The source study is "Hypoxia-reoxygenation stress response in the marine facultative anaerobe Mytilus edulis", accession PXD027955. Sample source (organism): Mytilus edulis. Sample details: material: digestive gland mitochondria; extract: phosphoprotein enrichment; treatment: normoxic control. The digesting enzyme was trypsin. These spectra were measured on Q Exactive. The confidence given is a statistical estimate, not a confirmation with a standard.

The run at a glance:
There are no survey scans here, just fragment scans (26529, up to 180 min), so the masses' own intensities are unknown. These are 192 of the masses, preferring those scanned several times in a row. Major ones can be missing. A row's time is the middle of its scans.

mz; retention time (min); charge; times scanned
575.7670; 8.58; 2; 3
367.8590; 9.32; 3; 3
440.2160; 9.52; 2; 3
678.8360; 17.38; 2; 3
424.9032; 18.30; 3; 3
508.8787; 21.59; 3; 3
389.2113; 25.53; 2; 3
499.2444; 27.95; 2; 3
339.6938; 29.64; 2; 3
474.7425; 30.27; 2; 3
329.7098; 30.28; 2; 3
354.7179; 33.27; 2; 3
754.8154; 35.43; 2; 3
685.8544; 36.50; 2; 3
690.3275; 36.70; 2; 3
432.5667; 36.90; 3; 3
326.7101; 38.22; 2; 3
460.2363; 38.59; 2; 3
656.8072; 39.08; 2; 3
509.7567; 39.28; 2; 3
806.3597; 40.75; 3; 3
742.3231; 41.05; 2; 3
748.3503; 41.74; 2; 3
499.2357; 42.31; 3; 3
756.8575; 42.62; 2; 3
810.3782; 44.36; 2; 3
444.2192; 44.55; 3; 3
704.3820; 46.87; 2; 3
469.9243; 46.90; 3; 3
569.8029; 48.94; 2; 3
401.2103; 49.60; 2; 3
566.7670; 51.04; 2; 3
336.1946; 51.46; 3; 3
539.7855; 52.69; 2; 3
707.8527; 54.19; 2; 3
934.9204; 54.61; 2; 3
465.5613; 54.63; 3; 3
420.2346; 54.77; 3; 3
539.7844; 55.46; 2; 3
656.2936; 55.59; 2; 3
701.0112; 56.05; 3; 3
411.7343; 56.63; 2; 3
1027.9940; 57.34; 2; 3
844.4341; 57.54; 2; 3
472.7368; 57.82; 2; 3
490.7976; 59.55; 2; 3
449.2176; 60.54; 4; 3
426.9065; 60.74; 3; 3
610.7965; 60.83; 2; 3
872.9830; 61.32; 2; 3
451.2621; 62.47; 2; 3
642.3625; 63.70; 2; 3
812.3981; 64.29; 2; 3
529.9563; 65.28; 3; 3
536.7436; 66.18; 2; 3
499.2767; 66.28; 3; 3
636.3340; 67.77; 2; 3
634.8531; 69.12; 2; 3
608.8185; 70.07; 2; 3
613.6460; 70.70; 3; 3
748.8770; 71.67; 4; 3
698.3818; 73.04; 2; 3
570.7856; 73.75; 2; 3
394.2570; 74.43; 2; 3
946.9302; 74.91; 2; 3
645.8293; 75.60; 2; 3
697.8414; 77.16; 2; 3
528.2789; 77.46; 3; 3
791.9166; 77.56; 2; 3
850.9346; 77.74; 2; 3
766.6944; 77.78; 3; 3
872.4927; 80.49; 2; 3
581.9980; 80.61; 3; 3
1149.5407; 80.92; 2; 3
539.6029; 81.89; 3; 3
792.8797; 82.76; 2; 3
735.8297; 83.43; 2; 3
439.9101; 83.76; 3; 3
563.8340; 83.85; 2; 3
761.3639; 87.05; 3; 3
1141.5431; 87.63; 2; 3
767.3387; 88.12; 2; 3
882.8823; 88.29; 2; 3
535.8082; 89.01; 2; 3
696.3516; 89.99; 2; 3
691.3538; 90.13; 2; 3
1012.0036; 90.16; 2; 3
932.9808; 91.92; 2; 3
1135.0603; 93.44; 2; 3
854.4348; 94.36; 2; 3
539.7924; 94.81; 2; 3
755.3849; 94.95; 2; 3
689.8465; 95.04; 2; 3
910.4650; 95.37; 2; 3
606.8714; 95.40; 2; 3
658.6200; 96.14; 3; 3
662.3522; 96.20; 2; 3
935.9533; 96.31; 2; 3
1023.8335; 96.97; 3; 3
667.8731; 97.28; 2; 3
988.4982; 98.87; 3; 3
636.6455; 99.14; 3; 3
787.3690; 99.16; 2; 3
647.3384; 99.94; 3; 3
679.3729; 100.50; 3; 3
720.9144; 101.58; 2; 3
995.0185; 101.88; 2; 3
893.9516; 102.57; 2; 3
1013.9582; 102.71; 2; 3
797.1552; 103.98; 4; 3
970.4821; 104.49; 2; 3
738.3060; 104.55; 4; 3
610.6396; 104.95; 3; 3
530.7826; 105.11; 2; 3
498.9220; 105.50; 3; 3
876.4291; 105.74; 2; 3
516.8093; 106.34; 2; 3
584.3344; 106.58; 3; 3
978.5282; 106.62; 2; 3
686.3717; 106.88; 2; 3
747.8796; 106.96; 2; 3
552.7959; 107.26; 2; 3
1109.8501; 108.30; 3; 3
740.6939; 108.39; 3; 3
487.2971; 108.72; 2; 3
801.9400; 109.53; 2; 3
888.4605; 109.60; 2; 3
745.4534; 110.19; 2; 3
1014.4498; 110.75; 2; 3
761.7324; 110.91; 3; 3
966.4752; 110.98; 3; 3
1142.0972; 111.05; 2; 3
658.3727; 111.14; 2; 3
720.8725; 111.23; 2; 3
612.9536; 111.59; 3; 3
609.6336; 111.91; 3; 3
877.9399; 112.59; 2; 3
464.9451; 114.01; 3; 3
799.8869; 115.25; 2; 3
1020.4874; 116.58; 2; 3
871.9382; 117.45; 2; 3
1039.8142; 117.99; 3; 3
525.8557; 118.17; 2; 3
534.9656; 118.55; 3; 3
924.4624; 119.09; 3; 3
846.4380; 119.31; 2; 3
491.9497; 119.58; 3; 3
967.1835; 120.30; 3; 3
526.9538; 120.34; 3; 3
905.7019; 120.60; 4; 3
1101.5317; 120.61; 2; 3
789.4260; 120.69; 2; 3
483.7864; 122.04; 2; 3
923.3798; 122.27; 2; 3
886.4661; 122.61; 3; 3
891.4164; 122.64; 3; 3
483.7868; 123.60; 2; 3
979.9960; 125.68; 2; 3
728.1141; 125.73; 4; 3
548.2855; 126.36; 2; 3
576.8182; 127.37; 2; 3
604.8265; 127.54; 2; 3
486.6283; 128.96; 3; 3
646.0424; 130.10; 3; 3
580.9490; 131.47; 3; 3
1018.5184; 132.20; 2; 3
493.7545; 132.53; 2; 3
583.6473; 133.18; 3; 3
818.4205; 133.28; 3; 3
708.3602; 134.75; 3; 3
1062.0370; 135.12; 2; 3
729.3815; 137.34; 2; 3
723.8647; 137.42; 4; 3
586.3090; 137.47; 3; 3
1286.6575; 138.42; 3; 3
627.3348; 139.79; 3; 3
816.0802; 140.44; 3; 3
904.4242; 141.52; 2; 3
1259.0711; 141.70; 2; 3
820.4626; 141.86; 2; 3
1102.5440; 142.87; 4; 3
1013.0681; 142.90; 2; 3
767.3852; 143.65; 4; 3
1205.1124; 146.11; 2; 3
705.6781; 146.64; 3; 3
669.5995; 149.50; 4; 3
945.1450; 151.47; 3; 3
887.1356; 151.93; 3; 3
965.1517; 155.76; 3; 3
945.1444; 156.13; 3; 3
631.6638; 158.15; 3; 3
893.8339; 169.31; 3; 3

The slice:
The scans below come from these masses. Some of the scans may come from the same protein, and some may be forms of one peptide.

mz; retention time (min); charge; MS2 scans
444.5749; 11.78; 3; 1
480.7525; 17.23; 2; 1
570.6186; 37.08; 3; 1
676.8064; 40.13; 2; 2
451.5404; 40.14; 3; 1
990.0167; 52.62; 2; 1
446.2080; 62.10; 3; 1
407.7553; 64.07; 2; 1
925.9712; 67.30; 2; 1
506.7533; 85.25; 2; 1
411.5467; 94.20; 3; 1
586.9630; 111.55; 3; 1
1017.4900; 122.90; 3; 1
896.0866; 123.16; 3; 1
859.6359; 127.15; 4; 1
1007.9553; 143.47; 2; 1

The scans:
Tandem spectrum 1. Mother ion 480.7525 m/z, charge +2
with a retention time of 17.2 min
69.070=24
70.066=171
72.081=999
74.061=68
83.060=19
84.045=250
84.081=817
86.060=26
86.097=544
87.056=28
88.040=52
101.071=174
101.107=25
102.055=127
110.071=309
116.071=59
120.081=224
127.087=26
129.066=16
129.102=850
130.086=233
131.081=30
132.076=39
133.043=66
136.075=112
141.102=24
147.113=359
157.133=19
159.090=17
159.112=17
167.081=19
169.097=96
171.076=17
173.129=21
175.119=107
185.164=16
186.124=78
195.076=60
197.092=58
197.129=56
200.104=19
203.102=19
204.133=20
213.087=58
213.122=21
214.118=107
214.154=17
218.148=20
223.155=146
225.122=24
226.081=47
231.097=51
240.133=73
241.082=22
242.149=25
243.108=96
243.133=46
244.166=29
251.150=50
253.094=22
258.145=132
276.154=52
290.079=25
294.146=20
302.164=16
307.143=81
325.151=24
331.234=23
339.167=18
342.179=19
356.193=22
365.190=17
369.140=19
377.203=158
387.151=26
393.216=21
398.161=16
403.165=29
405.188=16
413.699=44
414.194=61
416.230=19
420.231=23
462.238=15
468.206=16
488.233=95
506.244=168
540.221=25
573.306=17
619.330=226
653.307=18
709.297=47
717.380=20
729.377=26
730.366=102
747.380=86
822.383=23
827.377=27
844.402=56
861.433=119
Matched peaks: 147.113 (y1 +K); 276.154 (y2 +E); 377.203 (y3 +T); 506.244 (y4 +E); 619.330 (y5 +L); 747.380 (y6 +Q); 861.433 (y7 +N); 214.118 (b2 +VN); 342.179 (b3 +Q); 129.102 (y1-H2O); 130.086 (y1-NH3); 258.145 (y2-H2O); 488.233 (y4-H2O); 729.377 (y6-H2O); 730.366 (y6-NH3); 365.190 (y6-H2O++); 844.402 (y7-NH3); 197.092 (b2-NH3); 325.151 (b3-NH3); 186.124 (a2); 203.102 (int ET-CO); 213.087 (int ET-H2O); 214.154 (int QL-CO); 225.122 (int LE-H2O); 231.097 (int ET); 242.149 (int QL); 243.108 (int NQ); 243.133 (int LE); 356.193 (int NQL); 72.081 (imm V); 74.061 (imm T); 84.045 (imm E-H2O); 84.081 (imm K-NH3); 86.097 (imm L/I); 87.056 (imm N); 101.071 (imm Q); 101.107 (imm K); 102.055 (imm E)
Likeliest peptide: VNQLETEK (confidence 0.99)

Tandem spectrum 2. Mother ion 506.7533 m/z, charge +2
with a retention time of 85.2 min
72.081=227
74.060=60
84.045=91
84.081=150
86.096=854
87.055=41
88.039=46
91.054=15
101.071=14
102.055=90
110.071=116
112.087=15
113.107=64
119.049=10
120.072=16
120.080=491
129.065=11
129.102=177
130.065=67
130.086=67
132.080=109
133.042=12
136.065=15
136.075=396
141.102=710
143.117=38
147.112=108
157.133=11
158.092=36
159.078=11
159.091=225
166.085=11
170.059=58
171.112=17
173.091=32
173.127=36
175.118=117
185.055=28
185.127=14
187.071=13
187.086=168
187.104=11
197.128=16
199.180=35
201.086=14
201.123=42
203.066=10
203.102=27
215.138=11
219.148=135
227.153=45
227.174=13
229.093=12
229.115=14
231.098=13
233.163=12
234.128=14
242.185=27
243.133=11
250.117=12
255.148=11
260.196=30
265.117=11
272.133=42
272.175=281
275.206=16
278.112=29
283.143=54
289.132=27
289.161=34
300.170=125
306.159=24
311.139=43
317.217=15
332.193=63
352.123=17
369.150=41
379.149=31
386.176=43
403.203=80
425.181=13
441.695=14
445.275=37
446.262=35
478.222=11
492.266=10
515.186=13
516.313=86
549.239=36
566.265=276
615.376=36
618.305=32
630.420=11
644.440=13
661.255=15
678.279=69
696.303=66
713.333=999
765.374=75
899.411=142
Matched peaks: 175.118 (y1 +R); 289.161 (y2 +N); 403.203 (y3 +N); 566.265 (y4 +Y); 713.333 (y5 +F); 899.411 (y6 +W); 300.170 (b2 +LW); 158.092 (y1-NH3); 272.133 (y2-NH3); 386.176 (y3-NH3); 549.239 (y4-NH3); 696.303 (y5-NH3); 441.695 (y6-NH3++); 272.175 (a2); 229.093 (int NN); 250.117 (int YN-CO); 278.112 (int YN); 283.143 (int FY-CO); 311.139 (int FY); 425.181 (int FYN); 86.096 (imm L/I); 87.055 (imm N); 112.087 (imm R-NH3); 120.080 (imm F); 136.075 (imm Y); 159.091 (imm W)
Likeliest peptide: LWFYNNR (confidence 0.99)

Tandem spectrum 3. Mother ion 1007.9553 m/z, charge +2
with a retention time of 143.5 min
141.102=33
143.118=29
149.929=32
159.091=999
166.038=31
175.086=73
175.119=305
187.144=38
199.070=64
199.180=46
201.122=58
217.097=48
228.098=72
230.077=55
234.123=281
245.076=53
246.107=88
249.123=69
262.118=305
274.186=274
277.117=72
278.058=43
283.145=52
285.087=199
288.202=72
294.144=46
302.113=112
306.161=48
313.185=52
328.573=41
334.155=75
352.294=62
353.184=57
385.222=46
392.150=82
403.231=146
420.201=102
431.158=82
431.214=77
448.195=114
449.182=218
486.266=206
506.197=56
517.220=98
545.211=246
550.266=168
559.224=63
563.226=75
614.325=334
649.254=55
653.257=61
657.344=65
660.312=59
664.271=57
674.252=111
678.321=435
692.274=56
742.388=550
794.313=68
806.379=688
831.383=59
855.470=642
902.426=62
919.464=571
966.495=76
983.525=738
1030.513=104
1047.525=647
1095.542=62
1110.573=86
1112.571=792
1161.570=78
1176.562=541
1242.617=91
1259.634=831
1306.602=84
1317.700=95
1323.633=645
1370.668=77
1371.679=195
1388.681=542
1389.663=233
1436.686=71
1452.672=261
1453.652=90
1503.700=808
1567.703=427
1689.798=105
Matched peaks: 175.119 (y1 +R); 274.186 (y2 +V); 403.231 (y3 +E); 550.266 (y4 +M[Oxidation]); 678.321 (y5 +Q); 806.379 (y6 +Q); 919.464 (y7 +L); 1047.525 (y8 +Q); 1176.562 (y9 +E); 1323.633 (y10 +F); 1452.672 (y11 +E); 1567.703 (y12 +D); 262.118 (b3 +GGF); 448.195 (b4 +W); 563.226 (b5 +D); 692.274 (b6 +E); 385.222 (y3-H2O); 486.266 (y4-CH4SO); 614.325 (y5-CH4SO); 660.312 (y5-H2O); 855.470 (y7-CH4SO); 902.426 (y7-NH3); 983.525 (y8-CH4SO); 1112.571 (y9-CH4SO); 1259.634 (y10-CH4SO); 1306.602 (y10-NH3); 1388.681 (y11-CH4SO); 1503.700 (y12-CH4SO); 545.211 (b5-H2O); 674.252 (b6-H2O); 234.123 (a3); 420.201 (a4); 664.271 (a6); 245.076 (int DE); 249.123 (int EF-CO); 277.117 (int EF); 302.113 (int WD); 306.161 (int FW-CO); 334.155 (int FW); 431.158 (int WDE); 449.182 (int FWD); 159.091 (imm W)
Likeliest peptide: GGFWDEFEQLQQM[Oxidation]EVR (confidence 0.99)

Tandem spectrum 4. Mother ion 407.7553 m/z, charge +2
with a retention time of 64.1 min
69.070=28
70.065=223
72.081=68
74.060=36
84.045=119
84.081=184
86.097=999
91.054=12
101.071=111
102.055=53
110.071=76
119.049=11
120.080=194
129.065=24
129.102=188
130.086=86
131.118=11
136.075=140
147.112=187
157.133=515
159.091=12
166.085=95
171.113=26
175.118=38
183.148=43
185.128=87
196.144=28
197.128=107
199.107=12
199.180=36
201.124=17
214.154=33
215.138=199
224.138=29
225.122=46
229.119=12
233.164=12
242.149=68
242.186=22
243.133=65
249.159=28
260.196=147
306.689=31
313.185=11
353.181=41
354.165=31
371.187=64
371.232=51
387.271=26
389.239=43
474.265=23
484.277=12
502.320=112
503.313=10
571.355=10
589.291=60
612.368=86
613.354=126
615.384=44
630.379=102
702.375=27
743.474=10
Matched peaks: 147.112 (y1 +K); 260.196 (y2 +L); 389.239 (y3 +E); 502.320 (y4 +L); 630.379 (y5 +Q); 185.128 (b2 +AL); 313.185 (b3 +Q); 129.102 (y1-H2O); 130.086 (y1-NH3); 242.186 (y2-H2O); 371.232 (y3-H2O); 612.368 (y5-H2O); 613.354 (y5-NH3); 306.689 (y5-H2O++); 157.133 (a2); 214.154 (int LQ-CO); 215.138 (int LE-CO); 225.122 (int LE-H2O); 242.149 (int LQ); 243.133 (int LE); 484.277 (int LQLE); 84.045 (imm E-H2O); 84.081 (imm K-NH3); 86.097 (imm L/I); 101.071 (imm Q); 102.055 (imm E)
Likeliest peptide: ALQLELK (confidence 0.99)

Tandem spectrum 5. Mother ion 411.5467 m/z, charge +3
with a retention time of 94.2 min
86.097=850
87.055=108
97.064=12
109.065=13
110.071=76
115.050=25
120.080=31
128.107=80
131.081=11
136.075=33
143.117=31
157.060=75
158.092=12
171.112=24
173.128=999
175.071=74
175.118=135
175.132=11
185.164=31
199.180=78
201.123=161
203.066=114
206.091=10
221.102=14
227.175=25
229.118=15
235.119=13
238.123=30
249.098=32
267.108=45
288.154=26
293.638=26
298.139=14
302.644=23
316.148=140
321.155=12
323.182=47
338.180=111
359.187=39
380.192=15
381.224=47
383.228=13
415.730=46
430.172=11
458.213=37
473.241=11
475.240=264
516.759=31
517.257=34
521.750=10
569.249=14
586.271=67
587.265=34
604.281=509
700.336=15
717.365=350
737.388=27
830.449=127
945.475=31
Matched peaks: 175.118 (y1 +R); 338.180 (y2 +Y); 475.240 (y3 +H); 238.123 (y3++); 604.281 (y4 +E); 302.644 (y4++); 717.365 (y5 +I); 359.187 (y5++); 830.449 (y6 +L); 415.730 (y6++); 945.475 (y7 +D); 473.241 (y7++); 516.759 (y8++ +S); 201.123 (b2 +SL); 288.154 (b3 +S); 158.092 (y1-NH3); 321.155 (y2-NH3); 458.213 (y3-NH3); 586.271 (y4-H2O); 293.638 (y4-H2O++); 700.336 (y5-NH3); 173.128 (a2); 175.071 (int SD-CO); 199.180 (int LI-CO); 203.066 (int SD); 227.175 (int LI); 229.118 (int DL); 249.098 (int EH-H2O); 267.108 (int EH); 298.139 (int LSD-H2O); 316.148 (int LSD); 380.192 (int IEH); 430.172 (int EHY); 86.097 (imm L/I); 110.071 (imm H); 136.075 (imm Y); 517.257 (y8++ isotope)
Likeliest peptide: SLSDLIEHYR (confidence 0.99)

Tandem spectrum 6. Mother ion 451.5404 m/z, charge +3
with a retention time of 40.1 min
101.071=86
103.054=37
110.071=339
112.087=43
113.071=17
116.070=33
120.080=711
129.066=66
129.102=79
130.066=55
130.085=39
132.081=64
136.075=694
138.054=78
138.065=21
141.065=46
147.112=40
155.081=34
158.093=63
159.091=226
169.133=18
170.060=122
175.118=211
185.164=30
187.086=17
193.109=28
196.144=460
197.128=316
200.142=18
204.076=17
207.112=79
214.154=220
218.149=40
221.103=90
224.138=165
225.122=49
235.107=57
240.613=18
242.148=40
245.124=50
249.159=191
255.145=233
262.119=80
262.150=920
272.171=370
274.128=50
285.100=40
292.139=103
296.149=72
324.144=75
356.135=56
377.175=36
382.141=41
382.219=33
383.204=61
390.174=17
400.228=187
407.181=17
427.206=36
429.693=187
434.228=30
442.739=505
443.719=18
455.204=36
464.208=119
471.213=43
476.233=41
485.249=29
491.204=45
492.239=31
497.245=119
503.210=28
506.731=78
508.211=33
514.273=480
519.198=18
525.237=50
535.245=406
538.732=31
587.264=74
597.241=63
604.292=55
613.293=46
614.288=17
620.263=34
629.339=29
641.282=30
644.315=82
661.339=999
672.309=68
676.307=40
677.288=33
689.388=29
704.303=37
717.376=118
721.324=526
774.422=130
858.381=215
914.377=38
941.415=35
Matched peaks: 175.118 (y1 +R); 262.150 (y2 +S); 377.175 (y3 +D); 464.208 (y4 +S); 535.245 (y5 +A); 721.324 (y6 +W); 858.381 (y7 +H); 429.693 (y7++); 503.210 (y8++ +M[Oxidation]); 538.732 (y9++ +A); 620.263 (y10++ +Y); 158.093 (y1-NH3); 245.124 (y2-NH3); 704.303 (y6-NH3); 941.415 (y8-CH4SO); 471.213 (y8-CH4SO++); 506.731 (y9-CH4SO++); 249.159 (a2); 356.135 (int AM[Oxidation]H); 382.141 (int YAM[Oxidation]); 519.198 (int YAM[Oxidation]H); 110.071 (imm H); 112.087 (imm R-NH3); 136.075 (imm Y); 159.091 (imm W)
Likeliest peptide: IYAM[Oxidation]HWASDSR (confidence 0.99)
Apparently also in the isolation window: QLFNQPR (2+, m/z 451.75): 242.148 (b2); 272.171 (y2); 400.228 (y3); 514.273 (y4); 661.339 (y5); 774.422 (y6)

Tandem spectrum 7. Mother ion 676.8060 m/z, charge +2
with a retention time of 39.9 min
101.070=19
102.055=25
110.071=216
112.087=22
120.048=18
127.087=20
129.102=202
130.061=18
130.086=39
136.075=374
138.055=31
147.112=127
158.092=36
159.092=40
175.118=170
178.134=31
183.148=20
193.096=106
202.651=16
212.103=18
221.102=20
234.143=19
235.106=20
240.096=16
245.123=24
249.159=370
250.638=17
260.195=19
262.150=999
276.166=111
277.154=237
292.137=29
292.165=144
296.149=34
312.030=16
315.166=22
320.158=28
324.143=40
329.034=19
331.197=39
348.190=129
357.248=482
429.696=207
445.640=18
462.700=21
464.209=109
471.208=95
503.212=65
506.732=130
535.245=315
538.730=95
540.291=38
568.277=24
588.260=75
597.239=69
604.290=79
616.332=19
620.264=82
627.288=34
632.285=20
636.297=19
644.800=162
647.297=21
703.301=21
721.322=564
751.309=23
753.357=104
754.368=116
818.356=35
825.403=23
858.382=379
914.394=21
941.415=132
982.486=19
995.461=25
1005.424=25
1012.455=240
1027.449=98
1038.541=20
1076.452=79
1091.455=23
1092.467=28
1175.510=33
The same neutral mass as scan 6, at another charge and at about the same time. Shared peaks include scan 6's y4, y5, y6, y7, y7++, y8++, y9++ and y10++.
Matched peaks: 175.118 (y1 +R); 262.150 (y2 +S); 464.209 (y4 +SD); 535.245 (y5 +A); 721.322 (y6 +W); 858.382 (y7 +H); 429.696 (y7++); 1005.424 (y8 +M[Oxidation]); 503.212 (y8++); 1076.452 (y9 +A); 538.730 (y9++); 620.264 (y10++ +Y); 277.154 (b2 +IY); 348.190 (b3 +A); 632.285 (b5 +M[Oxidation]H); 818.356 (b6 +W); 1091.455 (b9 +ASD); 158.092 (y1-NH3); 245.123 (y2-NH3); 941.415 (y8-CH4SO); 1012.455 (y9-CH4SO); 506.732 (y9-CH4SO++); 588.260 (y10-CH4SO++); 754.368 (b6-CH4SO); 825.403 (b7-CH4SO); 249.159 (a2); 604.290 (a5); 644.800 (parent-CH4SO++); 235.106 (int YA); 296.149 (int HW-CO); 324.143 (int HW); 110.071 (imm H); 112.087 (imm R-NH3); 136.075 (imm Y); 159.092 (imm W); 1092.467 (b9 isotope)
Likeliest peptide: IYAM[Oxidation]HWASDSR (confidence 0.99)

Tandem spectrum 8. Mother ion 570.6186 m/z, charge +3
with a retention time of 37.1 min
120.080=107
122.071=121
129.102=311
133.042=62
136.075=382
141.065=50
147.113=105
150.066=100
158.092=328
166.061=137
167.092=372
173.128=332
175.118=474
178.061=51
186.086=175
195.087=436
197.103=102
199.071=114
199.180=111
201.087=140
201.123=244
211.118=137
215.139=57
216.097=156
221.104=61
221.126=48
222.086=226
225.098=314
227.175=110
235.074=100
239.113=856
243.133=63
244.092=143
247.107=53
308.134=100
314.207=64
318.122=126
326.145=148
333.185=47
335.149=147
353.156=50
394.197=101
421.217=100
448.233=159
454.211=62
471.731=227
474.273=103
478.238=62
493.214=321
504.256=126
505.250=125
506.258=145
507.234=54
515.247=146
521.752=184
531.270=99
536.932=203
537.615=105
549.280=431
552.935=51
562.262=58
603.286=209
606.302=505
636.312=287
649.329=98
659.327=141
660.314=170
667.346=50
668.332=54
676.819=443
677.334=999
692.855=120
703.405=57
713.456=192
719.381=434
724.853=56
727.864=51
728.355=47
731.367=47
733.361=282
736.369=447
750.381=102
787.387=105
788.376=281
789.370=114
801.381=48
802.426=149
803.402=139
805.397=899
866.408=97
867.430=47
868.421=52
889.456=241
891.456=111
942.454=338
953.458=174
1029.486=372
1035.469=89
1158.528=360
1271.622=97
Matched peaks: 175.118 (y1 +R); 335.149 (y2 +C[Carbamidomethyl]); 448.233 (y3 +L); 549.280 (y4 +T); 677.334 (y5 +Q); 805.397 (y6 +Q); 942.454 (y7 +H); 471.731 (y7++); 1029.486 (y8 +S); 515.247 (y8++); 1158.528 (y9 +E); 1271.622 (y10 +L); 636.312 (y10++); 692.855 (y11++ +L); 736.369 (y12++ +S); 536.932 (y13+++ +H); 239.113 (b2 +TH); 326.145 (b3 +S); 158.092 (y1-NH3); 318.122 (y2-NH3); 531.270 (y4-H2O); 659.327 (y5-H2O); 660.314 (y5-NH3); 787.387 (y6-H2O); 788.376 (y6-NH3); 394.197 (y6-H2O++); 221.104 (b2-H2O); 308.134 (b3-H2O); 421.217 (b4-H2O); 750.381 (b7-H2O); 211.118 (a2); 173.128 (int SL-CO); 197.103 (int HS-CO); 199.180 (int LL-CO); 201.123 (int SL); 215.139 (int TL); 225.098 (int HS); 227.175 (int LL); 243.133 (int LE); 314.207 (int SLL); 353.156 (int SHQ); 133.042 (imm C(cam))
Likeliest peptide: THSLLESHQQTLC[Carbamidomethyl]R (confidence 0.99)

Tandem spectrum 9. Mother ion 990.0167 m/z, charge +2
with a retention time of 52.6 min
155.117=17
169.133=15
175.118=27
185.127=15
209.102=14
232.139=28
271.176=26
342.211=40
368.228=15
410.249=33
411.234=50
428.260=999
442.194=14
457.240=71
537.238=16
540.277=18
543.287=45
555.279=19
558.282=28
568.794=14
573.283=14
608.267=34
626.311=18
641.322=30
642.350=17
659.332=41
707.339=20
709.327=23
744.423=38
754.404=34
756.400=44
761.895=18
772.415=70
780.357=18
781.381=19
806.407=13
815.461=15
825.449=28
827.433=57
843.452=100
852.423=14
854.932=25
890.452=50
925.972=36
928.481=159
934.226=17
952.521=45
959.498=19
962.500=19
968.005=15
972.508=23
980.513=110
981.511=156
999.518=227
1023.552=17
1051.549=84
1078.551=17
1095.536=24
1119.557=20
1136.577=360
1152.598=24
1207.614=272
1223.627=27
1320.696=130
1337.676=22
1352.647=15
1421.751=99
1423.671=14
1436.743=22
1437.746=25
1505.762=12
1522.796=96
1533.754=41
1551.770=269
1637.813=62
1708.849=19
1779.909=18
Matched peaks: 175.118 (y1 +R); 232.139 (y2 +G); 428.260 (y4 +PV); 543.287 (y5 +D); 642.350 (y6 +V); 756.400 (y7 +N); 827.433 (y8 +A); 928.481 (y9 +T); 999.518 (y10 +A); 1136.577 (y11 +H); 568.794 (y11++); 1207.614 (y12 +A); 1320.696 (y13 +L); 1421.751 (y14 +T); 1522.796 (y15 +T); 761.895 (y15++); 1637.813 (y16 +D); 1708.849 (y17 +A); 854.932 (y17++); 1779.909 (y18 +A); 890.452 (y18++); 925.972 (y19++ +A); 271.176 (b3 +KAA); 342.211 (b4 +A); 457.240 (b5 +D); 558.282 (b6 +T); 659.332 (b7 +T); 772.415 (b8 +L); 843.452 (b9 +A); 980.513 (b10 +H); 1051.549 (b11 +A); 1152.598 (b12 +T); 1223.627 (b13 +A); 1337.676 (b14 +N); 1436.743 (b15 +V); 1551.770 (b16 +D); 410.249 (y4-H2O); 411.234 (y4-NH3); 1119.557 (y11-NH3); 1505.762 (y15-NH3); 540.277 (b6-H2O); 641.322 (b7-H2O); 754.404 (b8-H2O); 825.449 (b9-H2O); 962.500 (b10-H2O); 1533.754 (b16-H2O); 744.423 (a8); 815.461 (a9); 952.521 (a10); 1023.552 (a11); 981.511 (parent-NH3++); 185.127 (int LA); 209.102 (int AH); 1437.746 (b15 isotope)
Likeliest peptide: KAAADTTLAHATANVDPVGR (confidence 0.99)

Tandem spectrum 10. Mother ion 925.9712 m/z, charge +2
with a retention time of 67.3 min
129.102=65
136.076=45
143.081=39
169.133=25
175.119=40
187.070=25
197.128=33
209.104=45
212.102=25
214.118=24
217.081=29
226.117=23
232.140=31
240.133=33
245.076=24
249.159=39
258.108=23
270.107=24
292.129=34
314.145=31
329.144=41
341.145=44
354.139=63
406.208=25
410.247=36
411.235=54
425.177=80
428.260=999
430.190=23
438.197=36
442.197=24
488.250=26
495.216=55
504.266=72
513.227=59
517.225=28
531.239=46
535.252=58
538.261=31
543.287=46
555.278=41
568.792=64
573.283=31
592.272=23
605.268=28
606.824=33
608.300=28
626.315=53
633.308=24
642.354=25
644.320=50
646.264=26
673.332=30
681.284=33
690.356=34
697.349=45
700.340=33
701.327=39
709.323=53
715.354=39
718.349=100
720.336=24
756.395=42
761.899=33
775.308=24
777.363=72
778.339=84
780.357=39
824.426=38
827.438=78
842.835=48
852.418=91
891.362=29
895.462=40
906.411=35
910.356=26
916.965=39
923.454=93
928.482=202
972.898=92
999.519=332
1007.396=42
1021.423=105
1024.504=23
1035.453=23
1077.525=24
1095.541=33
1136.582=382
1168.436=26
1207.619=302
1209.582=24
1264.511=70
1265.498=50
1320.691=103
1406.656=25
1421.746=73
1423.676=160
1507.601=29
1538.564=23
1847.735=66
Against scan 9, the neutral mass is about 128.09 Da lighter. Recurring here: scan 9's y9, y10, y11, y11++, y12, y13, y14 and y15++. Shifted by that mass: that scan's b3 to 143.081 (b2 here), b4 to 214.118 (b3 here), b5 to 329.144 (b4 here), b6 to 430.190 (b5 here), b7 to 531.239 (b6 here).
Matched peaks: 175.119 (y1 +R); 232.140 (y2 +G); 428.260 (y4 +PV); 543.287 (y5 +D); 642.354 (y6 +V); 756.395 (y7 +N); 827.438 (y8 +A); 928.482 (y9 +T); 999.519 (y10 +A); 1136.582 (y11 +H); 568.792 (y11++); 1207.619 (y12 +A); 1320.691 (y13 +L); 1421.746 (y14 +T); 761.899 (y15++ +T); 143.081 (b2 +AA); 214.118 (b3 +A); 329.144 (b4 +D); 430.190 (b5 +T); 531.239 (b6 +T); 644.320 (b7 +L); 715.354 (b8 +A); 852.418 (b9 +H); 923.454 (b10 +A); 1024.504 (b11 +T); 1095.541 (b12 +A); 1209.582 (b13 +N); 1423.676 (b15 +VD); 410.247 (y4-H2O); 411.235 (y4-NH3); 513.227 (b6-H2O); 626.315 (b7-H2O); 697.349 (b8-H2O); 1077.525 (b12-H2O); 1406.656 (b15-NH3); 824.426 (a9); 895.462 (a10); 916.965 (parent-H2O++); 169.133 (int PV-CO); 187.070 (int AD); 197.128 (int PV); 209.104 (int AH); 217.081 (int DT); 258.108 (int AAD)
Likeliest peptide: AAADTTLAHATANVDPVGR (confidence 0.99)

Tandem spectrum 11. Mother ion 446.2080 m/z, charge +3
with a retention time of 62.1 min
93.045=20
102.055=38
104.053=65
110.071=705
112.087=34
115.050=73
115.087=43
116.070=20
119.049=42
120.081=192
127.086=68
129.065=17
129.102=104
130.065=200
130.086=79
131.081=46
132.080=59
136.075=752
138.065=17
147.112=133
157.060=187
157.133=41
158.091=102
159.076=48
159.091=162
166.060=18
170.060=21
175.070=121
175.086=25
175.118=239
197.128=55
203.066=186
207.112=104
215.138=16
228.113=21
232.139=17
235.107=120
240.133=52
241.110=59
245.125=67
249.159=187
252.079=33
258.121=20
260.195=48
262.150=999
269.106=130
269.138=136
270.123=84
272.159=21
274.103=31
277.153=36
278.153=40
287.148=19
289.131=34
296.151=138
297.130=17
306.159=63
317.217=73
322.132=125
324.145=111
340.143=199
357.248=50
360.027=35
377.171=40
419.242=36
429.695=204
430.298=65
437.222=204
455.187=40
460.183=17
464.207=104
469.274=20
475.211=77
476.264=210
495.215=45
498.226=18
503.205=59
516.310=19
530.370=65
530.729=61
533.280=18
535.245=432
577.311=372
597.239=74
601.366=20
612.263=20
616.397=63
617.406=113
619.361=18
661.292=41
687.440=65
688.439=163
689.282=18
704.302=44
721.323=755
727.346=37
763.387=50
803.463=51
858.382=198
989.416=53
Against scan 7, this peptide measures about 16.00 Da lighter. Shared peaks include scan 7's b2, y1, y2, y4, y5, y6, y7 and y7++. Moved by the same mass, divided by the ion's charge: that scan's y8 to 989.416, y8++ to 495.215, y9++ to 530.729, y10++ to 612.263.
Matched peaks: 175.118 (y1 +R); 262.150 (y2 +S); 464.207 (y4 +SD); 535.245 (y5 +A); 721.323 (y6 +W); 858.382 (y7 +H); 429.695 (y7++); 989.416 (y8 +M); 495.215 (y8++); 530.729 (y9++ +A); 612.263 (y10++ +Y); 277.153 (b2 +IY); 158.091 (y1-NH3); 245.125 (y2-NH3); 704.302 (y6-NH3); 249.159 (a2); 131.081 (int AS-CO); 159.076 (int AS); 175.070 (int SD-CO); 203.066 (int SD); 207.112 (int YA-CO); 235.107 (int YA); 241.110 (int MH-CO); 258.121 (int WA); 269.106 (int MH); 274.103 (int ASD); 296.151 (int HW-CO); 324.145 (int HW); 340.143 (int AMH); 455.187 (int MHW); 460.183 (int WASD); 503.205 (int YAMH); 104.053 (imm M); 110.071 (imm H); 112.087 (imm R-NH3); 136.075 (imm Y); 159.091 (imm W)
Likeliest peptide: IYAMHWASDSR (confidence 0.99)

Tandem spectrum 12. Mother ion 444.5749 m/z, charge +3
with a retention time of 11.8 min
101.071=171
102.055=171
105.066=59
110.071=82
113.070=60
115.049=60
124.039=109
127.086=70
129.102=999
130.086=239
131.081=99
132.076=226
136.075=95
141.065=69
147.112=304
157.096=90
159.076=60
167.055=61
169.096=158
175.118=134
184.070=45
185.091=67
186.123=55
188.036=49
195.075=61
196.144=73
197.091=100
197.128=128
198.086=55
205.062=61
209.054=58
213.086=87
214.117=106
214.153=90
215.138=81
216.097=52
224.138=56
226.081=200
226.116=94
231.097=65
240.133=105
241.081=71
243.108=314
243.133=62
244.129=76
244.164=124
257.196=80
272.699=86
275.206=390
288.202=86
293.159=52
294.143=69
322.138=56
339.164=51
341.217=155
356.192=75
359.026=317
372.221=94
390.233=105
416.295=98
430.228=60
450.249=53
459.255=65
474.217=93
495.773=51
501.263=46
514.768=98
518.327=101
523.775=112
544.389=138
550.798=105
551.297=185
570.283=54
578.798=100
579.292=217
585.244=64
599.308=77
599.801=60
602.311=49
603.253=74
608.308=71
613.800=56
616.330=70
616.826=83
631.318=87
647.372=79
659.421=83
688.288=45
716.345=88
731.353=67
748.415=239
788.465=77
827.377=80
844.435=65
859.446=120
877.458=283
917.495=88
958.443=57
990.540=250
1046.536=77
Against scan 1, the neutral mass is about 371.21 Da heavier. The peaks in common include scan 1's b2 and y1. Shifted by that mass: that scan's y2 to 647.372 (y5 here), y3 to 748.415 (y6 here), y4 to 877.458 (y7 here), y5 to 990.540 (y8 here).
Matched peaks: 147.112 (y1 +K); 275.206 (y2 +K); 390.233 (y3 +D); 518.327 (y4 +K); 647.372 (y5 +E); 748.415 (y6 +T); 877.458 (y7 +E); 990.540 (y8 +L); 495.773 (y8++); 616.826 (y10++ +NQ); 214.117 (b2 +VN); 129.102 (y1-H2O); 130.086 (y1-NH3); 257.196 (y2-H2O); 372.221 (y3-H2O); 859.446 (y7-H2O); 430.228 (y7-H2O++); 550.798 (y9-H2O++); 608.308 (y10-NH3++); 197.091 (b2-NH3); 186.123 (a2); 356.192 (int NQL); 474.217 (int TEKD); 501.263 (int EKDK); 101.071 (imm Q); 102.055 (imm E)
Likeliest peptide: VNQLETEKDKK (confidence 0.99)

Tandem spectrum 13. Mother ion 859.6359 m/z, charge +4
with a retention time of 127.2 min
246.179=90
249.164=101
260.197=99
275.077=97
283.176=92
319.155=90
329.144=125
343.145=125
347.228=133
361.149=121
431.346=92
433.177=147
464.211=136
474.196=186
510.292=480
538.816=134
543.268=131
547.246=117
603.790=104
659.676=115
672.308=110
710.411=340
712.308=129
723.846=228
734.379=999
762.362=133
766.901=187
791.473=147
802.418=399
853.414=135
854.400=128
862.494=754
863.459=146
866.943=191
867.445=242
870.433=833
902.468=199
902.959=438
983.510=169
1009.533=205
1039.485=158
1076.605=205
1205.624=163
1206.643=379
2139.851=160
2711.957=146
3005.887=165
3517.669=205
Matched peaks: 260.197 (y2 +LK); 347.228 (y3 +S); 510.292 (y4 +Y); 710.411 (y6 +SI); 870.433 (y7 +C[Carbamidomethyl]); 983.510 (y8 +I); 361.149 (b3 +SSW); 853.414 (y7-NH3); 343.145 (b3-H2O); 329.144 (int PSGS)
Likeliest peptide: SSWVM[Oxidation]TC[Carbamidomethyl]AYAPSGSYVAC[Carbamidomethyl]GGLDNIC[Carbamidomethyl]SIYSLK with an M+2 precursor (confidence 0.45); or SSWVM[Oxidation]TC[Carbamidomethyl]AYAPSGSYVAC[Carbamidomethyl]GGLDN[Deamidated]IC[Carbamidomethyl]SIYSLK with an M+1 precursor (confidence 0.15)

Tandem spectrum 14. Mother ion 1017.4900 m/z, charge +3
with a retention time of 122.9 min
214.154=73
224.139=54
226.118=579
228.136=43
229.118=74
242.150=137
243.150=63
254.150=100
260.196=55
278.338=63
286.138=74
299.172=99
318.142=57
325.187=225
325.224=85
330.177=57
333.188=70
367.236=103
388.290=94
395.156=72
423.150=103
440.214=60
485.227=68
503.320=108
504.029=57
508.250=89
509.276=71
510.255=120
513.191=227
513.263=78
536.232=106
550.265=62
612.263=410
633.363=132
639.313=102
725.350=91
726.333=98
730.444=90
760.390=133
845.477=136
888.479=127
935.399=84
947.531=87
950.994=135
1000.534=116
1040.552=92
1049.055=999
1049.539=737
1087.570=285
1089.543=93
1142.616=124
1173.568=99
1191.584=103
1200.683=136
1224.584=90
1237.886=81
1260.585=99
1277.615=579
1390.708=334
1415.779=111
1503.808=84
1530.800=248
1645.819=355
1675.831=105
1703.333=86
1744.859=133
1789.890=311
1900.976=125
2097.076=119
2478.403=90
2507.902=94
Matched peaks: 388.290 (y3 +LKK); 503.320 (y4 +D); 730.444 (y6 +NL); 845.477 (y7 +D); 1089.543 (y9 +ED); 1277.615 (y11 +ST); 639.313 (y11++); 1390.708 (y12 +I); 1503.808 (y13 +L); 1789.890 (y16 +N[Deamidated]GN); 513.191 (b5); 612.263 (b6 +V); 725.350 (b7 +I); 1260.585 (b12); 1173.568 (y10-NH3); 286.138 (int IN[Deamidated]G); 325.187 (int PQV); 423.150 (int GSDY); 440.214 (int DPQV)
Likeliest peptide: DGDPQVIGSDYIN[Deamidated]GNLISTEDDNLDLKK with an M+1 precursor (confidence 0.45); or DGDPQVIGSDYINGN[Deamidated]LISTEDDNLDLKK with an M+1 precursor (confidence 0.45)

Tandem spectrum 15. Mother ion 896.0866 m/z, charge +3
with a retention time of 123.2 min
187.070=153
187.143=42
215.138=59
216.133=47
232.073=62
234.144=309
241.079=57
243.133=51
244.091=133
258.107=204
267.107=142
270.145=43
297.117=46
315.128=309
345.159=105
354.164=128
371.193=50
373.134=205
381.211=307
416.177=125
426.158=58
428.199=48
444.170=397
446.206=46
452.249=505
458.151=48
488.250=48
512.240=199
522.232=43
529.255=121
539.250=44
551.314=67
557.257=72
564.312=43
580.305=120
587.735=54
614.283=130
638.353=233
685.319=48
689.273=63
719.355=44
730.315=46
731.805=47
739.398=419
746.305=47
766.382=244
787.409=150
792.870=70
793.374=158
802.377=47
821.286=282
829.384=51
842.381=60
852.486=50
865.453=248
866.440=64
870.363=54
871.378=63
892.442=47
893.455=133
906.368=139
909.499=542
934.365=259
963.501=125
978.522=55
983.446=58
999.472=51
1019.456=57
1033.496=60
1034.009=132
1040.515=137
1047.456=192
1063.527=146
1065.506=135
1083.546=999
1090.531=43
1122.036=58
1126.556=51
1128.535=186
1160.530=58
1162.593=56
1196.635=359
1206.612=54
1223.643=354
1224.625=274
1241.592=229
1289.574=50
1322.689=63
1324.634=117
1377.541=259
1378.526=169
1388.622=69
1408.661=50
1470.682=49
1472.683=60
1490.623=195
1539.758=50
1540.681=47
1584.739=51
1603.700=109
Matched peaks: 234.144 (y2 +SK); 381.211 (y3 +F); 452.249 (y4 +A); 551.314 (y5 +V); 638.353 (y6 +S); 739.398 (y7 +T); 852.486 (y8 +I); 909.499 (y9 +G); 1083.546 (y10 +C[Propionamide]); 1196.635 (y11 +I); 1065.506 (y19++); 1122.036 (y20++ +I); 187.070 (b2 +AD); 315.128 (b3 +Q); 444.170 (b4 +E); 557.257 (b5 +I); 614.283 (b6 +G); 1377.541 (b12); 689.273 (b12++); 1490.623 (b13 +I); 1603.700 (b14 +I); 216.133 (y2-H2O); 1033.496 (y19-CH4SO++); 1241.592 (y22-H2O++); 297.117 (b3-H2O); 426.158 (b4-H2O); 539.250 (b5-H2O); 906.368 (b8-H2O); 416.177 (a4); 187.143 (int IT-CO); 215.138 (int IT); 232.073 (int C[Propionamide]G); 243.133 (int EI); 244.091 (int DQ); 258.107 (int QE); 345.159 (int IC[Propionamide]G); 371.193 (int QEI); 373.134 (int DQE); 446.206 (int C[Propionamide]GIT)
Likeliest peptide: ADQEIGM[Oxidation]YSHDNIIC[Propionamide]GITSVAFSK (confidence 0.90)

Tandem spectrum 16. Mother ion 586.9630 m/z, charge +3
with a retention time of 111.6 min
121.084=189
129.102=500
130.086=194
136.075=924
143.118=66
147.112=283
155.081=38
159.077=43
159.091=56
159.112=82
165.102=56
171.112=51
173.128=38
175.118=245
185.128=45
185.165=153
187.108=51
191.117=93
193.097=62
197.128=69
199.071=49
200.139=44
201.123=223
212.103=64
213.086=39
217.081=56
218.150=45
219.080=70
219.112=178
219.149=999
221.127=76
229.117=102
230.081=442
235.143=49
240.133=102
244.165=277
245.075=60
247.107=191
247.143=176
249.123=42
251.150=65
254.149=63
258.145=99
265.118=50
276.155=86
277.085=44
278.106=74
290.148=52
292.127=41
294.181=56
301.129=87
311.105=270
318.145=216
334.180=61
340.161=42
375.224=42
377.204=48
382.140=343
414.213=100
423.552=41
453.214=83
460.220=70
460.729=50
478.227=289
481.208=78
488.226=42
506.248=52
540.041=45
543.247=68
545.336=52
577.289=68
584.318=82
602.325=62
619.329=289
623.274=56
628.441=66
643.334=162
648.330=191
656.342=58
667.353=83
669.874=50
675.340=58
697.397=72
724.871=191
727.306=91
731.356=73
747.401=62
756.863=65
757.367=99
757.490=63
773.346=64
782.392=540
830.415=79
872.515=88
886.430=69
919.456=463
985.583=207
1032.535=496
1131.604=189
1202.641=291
Matched peaks: 147.112 (y1 +K); 276.155 (y2 +E); 377.204 (y3 +T); 506.248 (y4 +E); 619.329 (y5 +L); 782.392 (y6 +Y); 919.456 (y7 +H); 1032.535 (y8 +L); 1131.604 (y9 +V); 1202.641 (y10 +A); 675.340 (y11++ +M[Oxidation]); 247.143 (b2 +FV); 129.102 (y1-H2O); 130.086 (y1-NH3); 258.145 (y2-H2O); 219.149 (a2); 382.140 (int YM[Oxidation]A); 414.213 (int LHY); 481.208 (int VYM[Oxidation]A); 136.075 (imm Y)
Likeliest peptide: FVYM[Oxidation]AVLHYLETEK (confidence 0.99)

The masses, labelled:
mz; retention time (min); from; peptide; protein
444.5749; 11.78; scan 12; VNQLETEKDKK; Tyrosine-protein phosphatase non-receptor type (A0A8S3PZ24)
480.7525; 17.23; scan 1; VNQLETEK; Tyrosine-protein phosphatase non-receptor type (A0A8S3PZ24)
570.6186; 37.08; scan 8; THSLLESHQQTLC[Carbamidomethyl]R; Large ribosomal subunit protein uL10m (A0A8S3U6I3)
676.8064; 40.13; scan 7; IYAM[Oxidation]HWASDSR; Guanine nucleotide-binding protein subunit beta (A0A8S3TNI9)
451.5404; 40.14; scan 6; IYAM[Oxidation]HWASDSR; Guanine nucleotide-binding protein subunit beta (A0A8S3TNI9)
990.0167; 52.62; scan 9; KAAADTTLAHATANVDPVGR; Guanine nucleotide-binding protein subunit beta (A0A8S3TNI9)
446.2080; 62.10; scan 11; IYAMHWASDSR; Guanine nucleotide-binding protein subunit beta (A0A8S3TNI9)
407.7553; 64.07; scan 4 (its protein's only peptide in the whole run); ALQLELK; UBE2R (A0A8S3QU54) (rests on one peptide)
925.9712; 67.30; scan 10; AAADTTLAHATANVDPVGR; Guanine nucleotide-binding protein subunit beta (A0A8S3TNI9)
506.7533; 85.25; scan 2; LWFYNNR; Large ribosomal subunit protein uL10m (A0A8S3U6I3)
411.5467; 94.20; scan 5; SLSDLIEHYR; Tyrosine-protein phosphatase non-receptor type (A0A8S3PZ24)
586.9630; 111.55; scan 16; FVYM[Oxidation]AVLHYLETEK; Tyrosine-protein phosphatase non-receptor type (A0A8S3PZ24)
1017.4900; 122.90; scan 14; DGDPQVIGSDYIN[Deamidated]GNLISTEDDNLDLKK with an M+1 precursor (uncertain); Tyrosine-protein phosphatase non-receptor type (A0A8S3PZ24)
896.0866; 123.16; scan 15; ADQEIGM[Oxidation]YSHDNIIC[Propionamide]GITSVAFSK; Guanine nucleotide-binding protein subunit beta (A0A8S3TNI9)
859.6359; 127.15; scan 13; SSWVM[Oxidation]TC[Carbamidomethyl]AYAPSGSYVAC[Carbamidomethyl]GGLDNIC[Carbamidomethyl]SIYSLK with an M+2 precursor (only a guess); Guanine nucleotide-binding protein subunit beta (A0A8S3TNI9), if the peptide is right
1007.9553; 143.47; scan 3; GGFWDEFEQLQQM[Oxidation]EVR; Tyrosine-protein phosphatase non-receptor type (A0A8S3PZ24)

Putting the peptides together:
- Scans 1, 3, 5, 12, 14 and 16: 6 peptides of Tyrosine-protein phosphatase non-receptor type (MEDL_4107, A0A8S3PZ24). These scans cover residues 203-212, 244-254, 297-312, 346-373 and 577-590 of its 660 residues.
- Scans 2 and 8: 2 peptides of Large ribosomal subunit protein uL10m (MEDL_53438, A0A8S3U6I3). These scans cover residues 123-129 and 220-233 of its 249 residues.
- Scans 6, 7, 9, 10, 11 and 15: 4 peptides of Guanine nucleotide-binding protein subunit beta (MEDL_43273, A0A8S3TNI9). These scans cover residues 36-55, 71-81 and 270-293 of its 353 residues. Scan 13 may belong here too.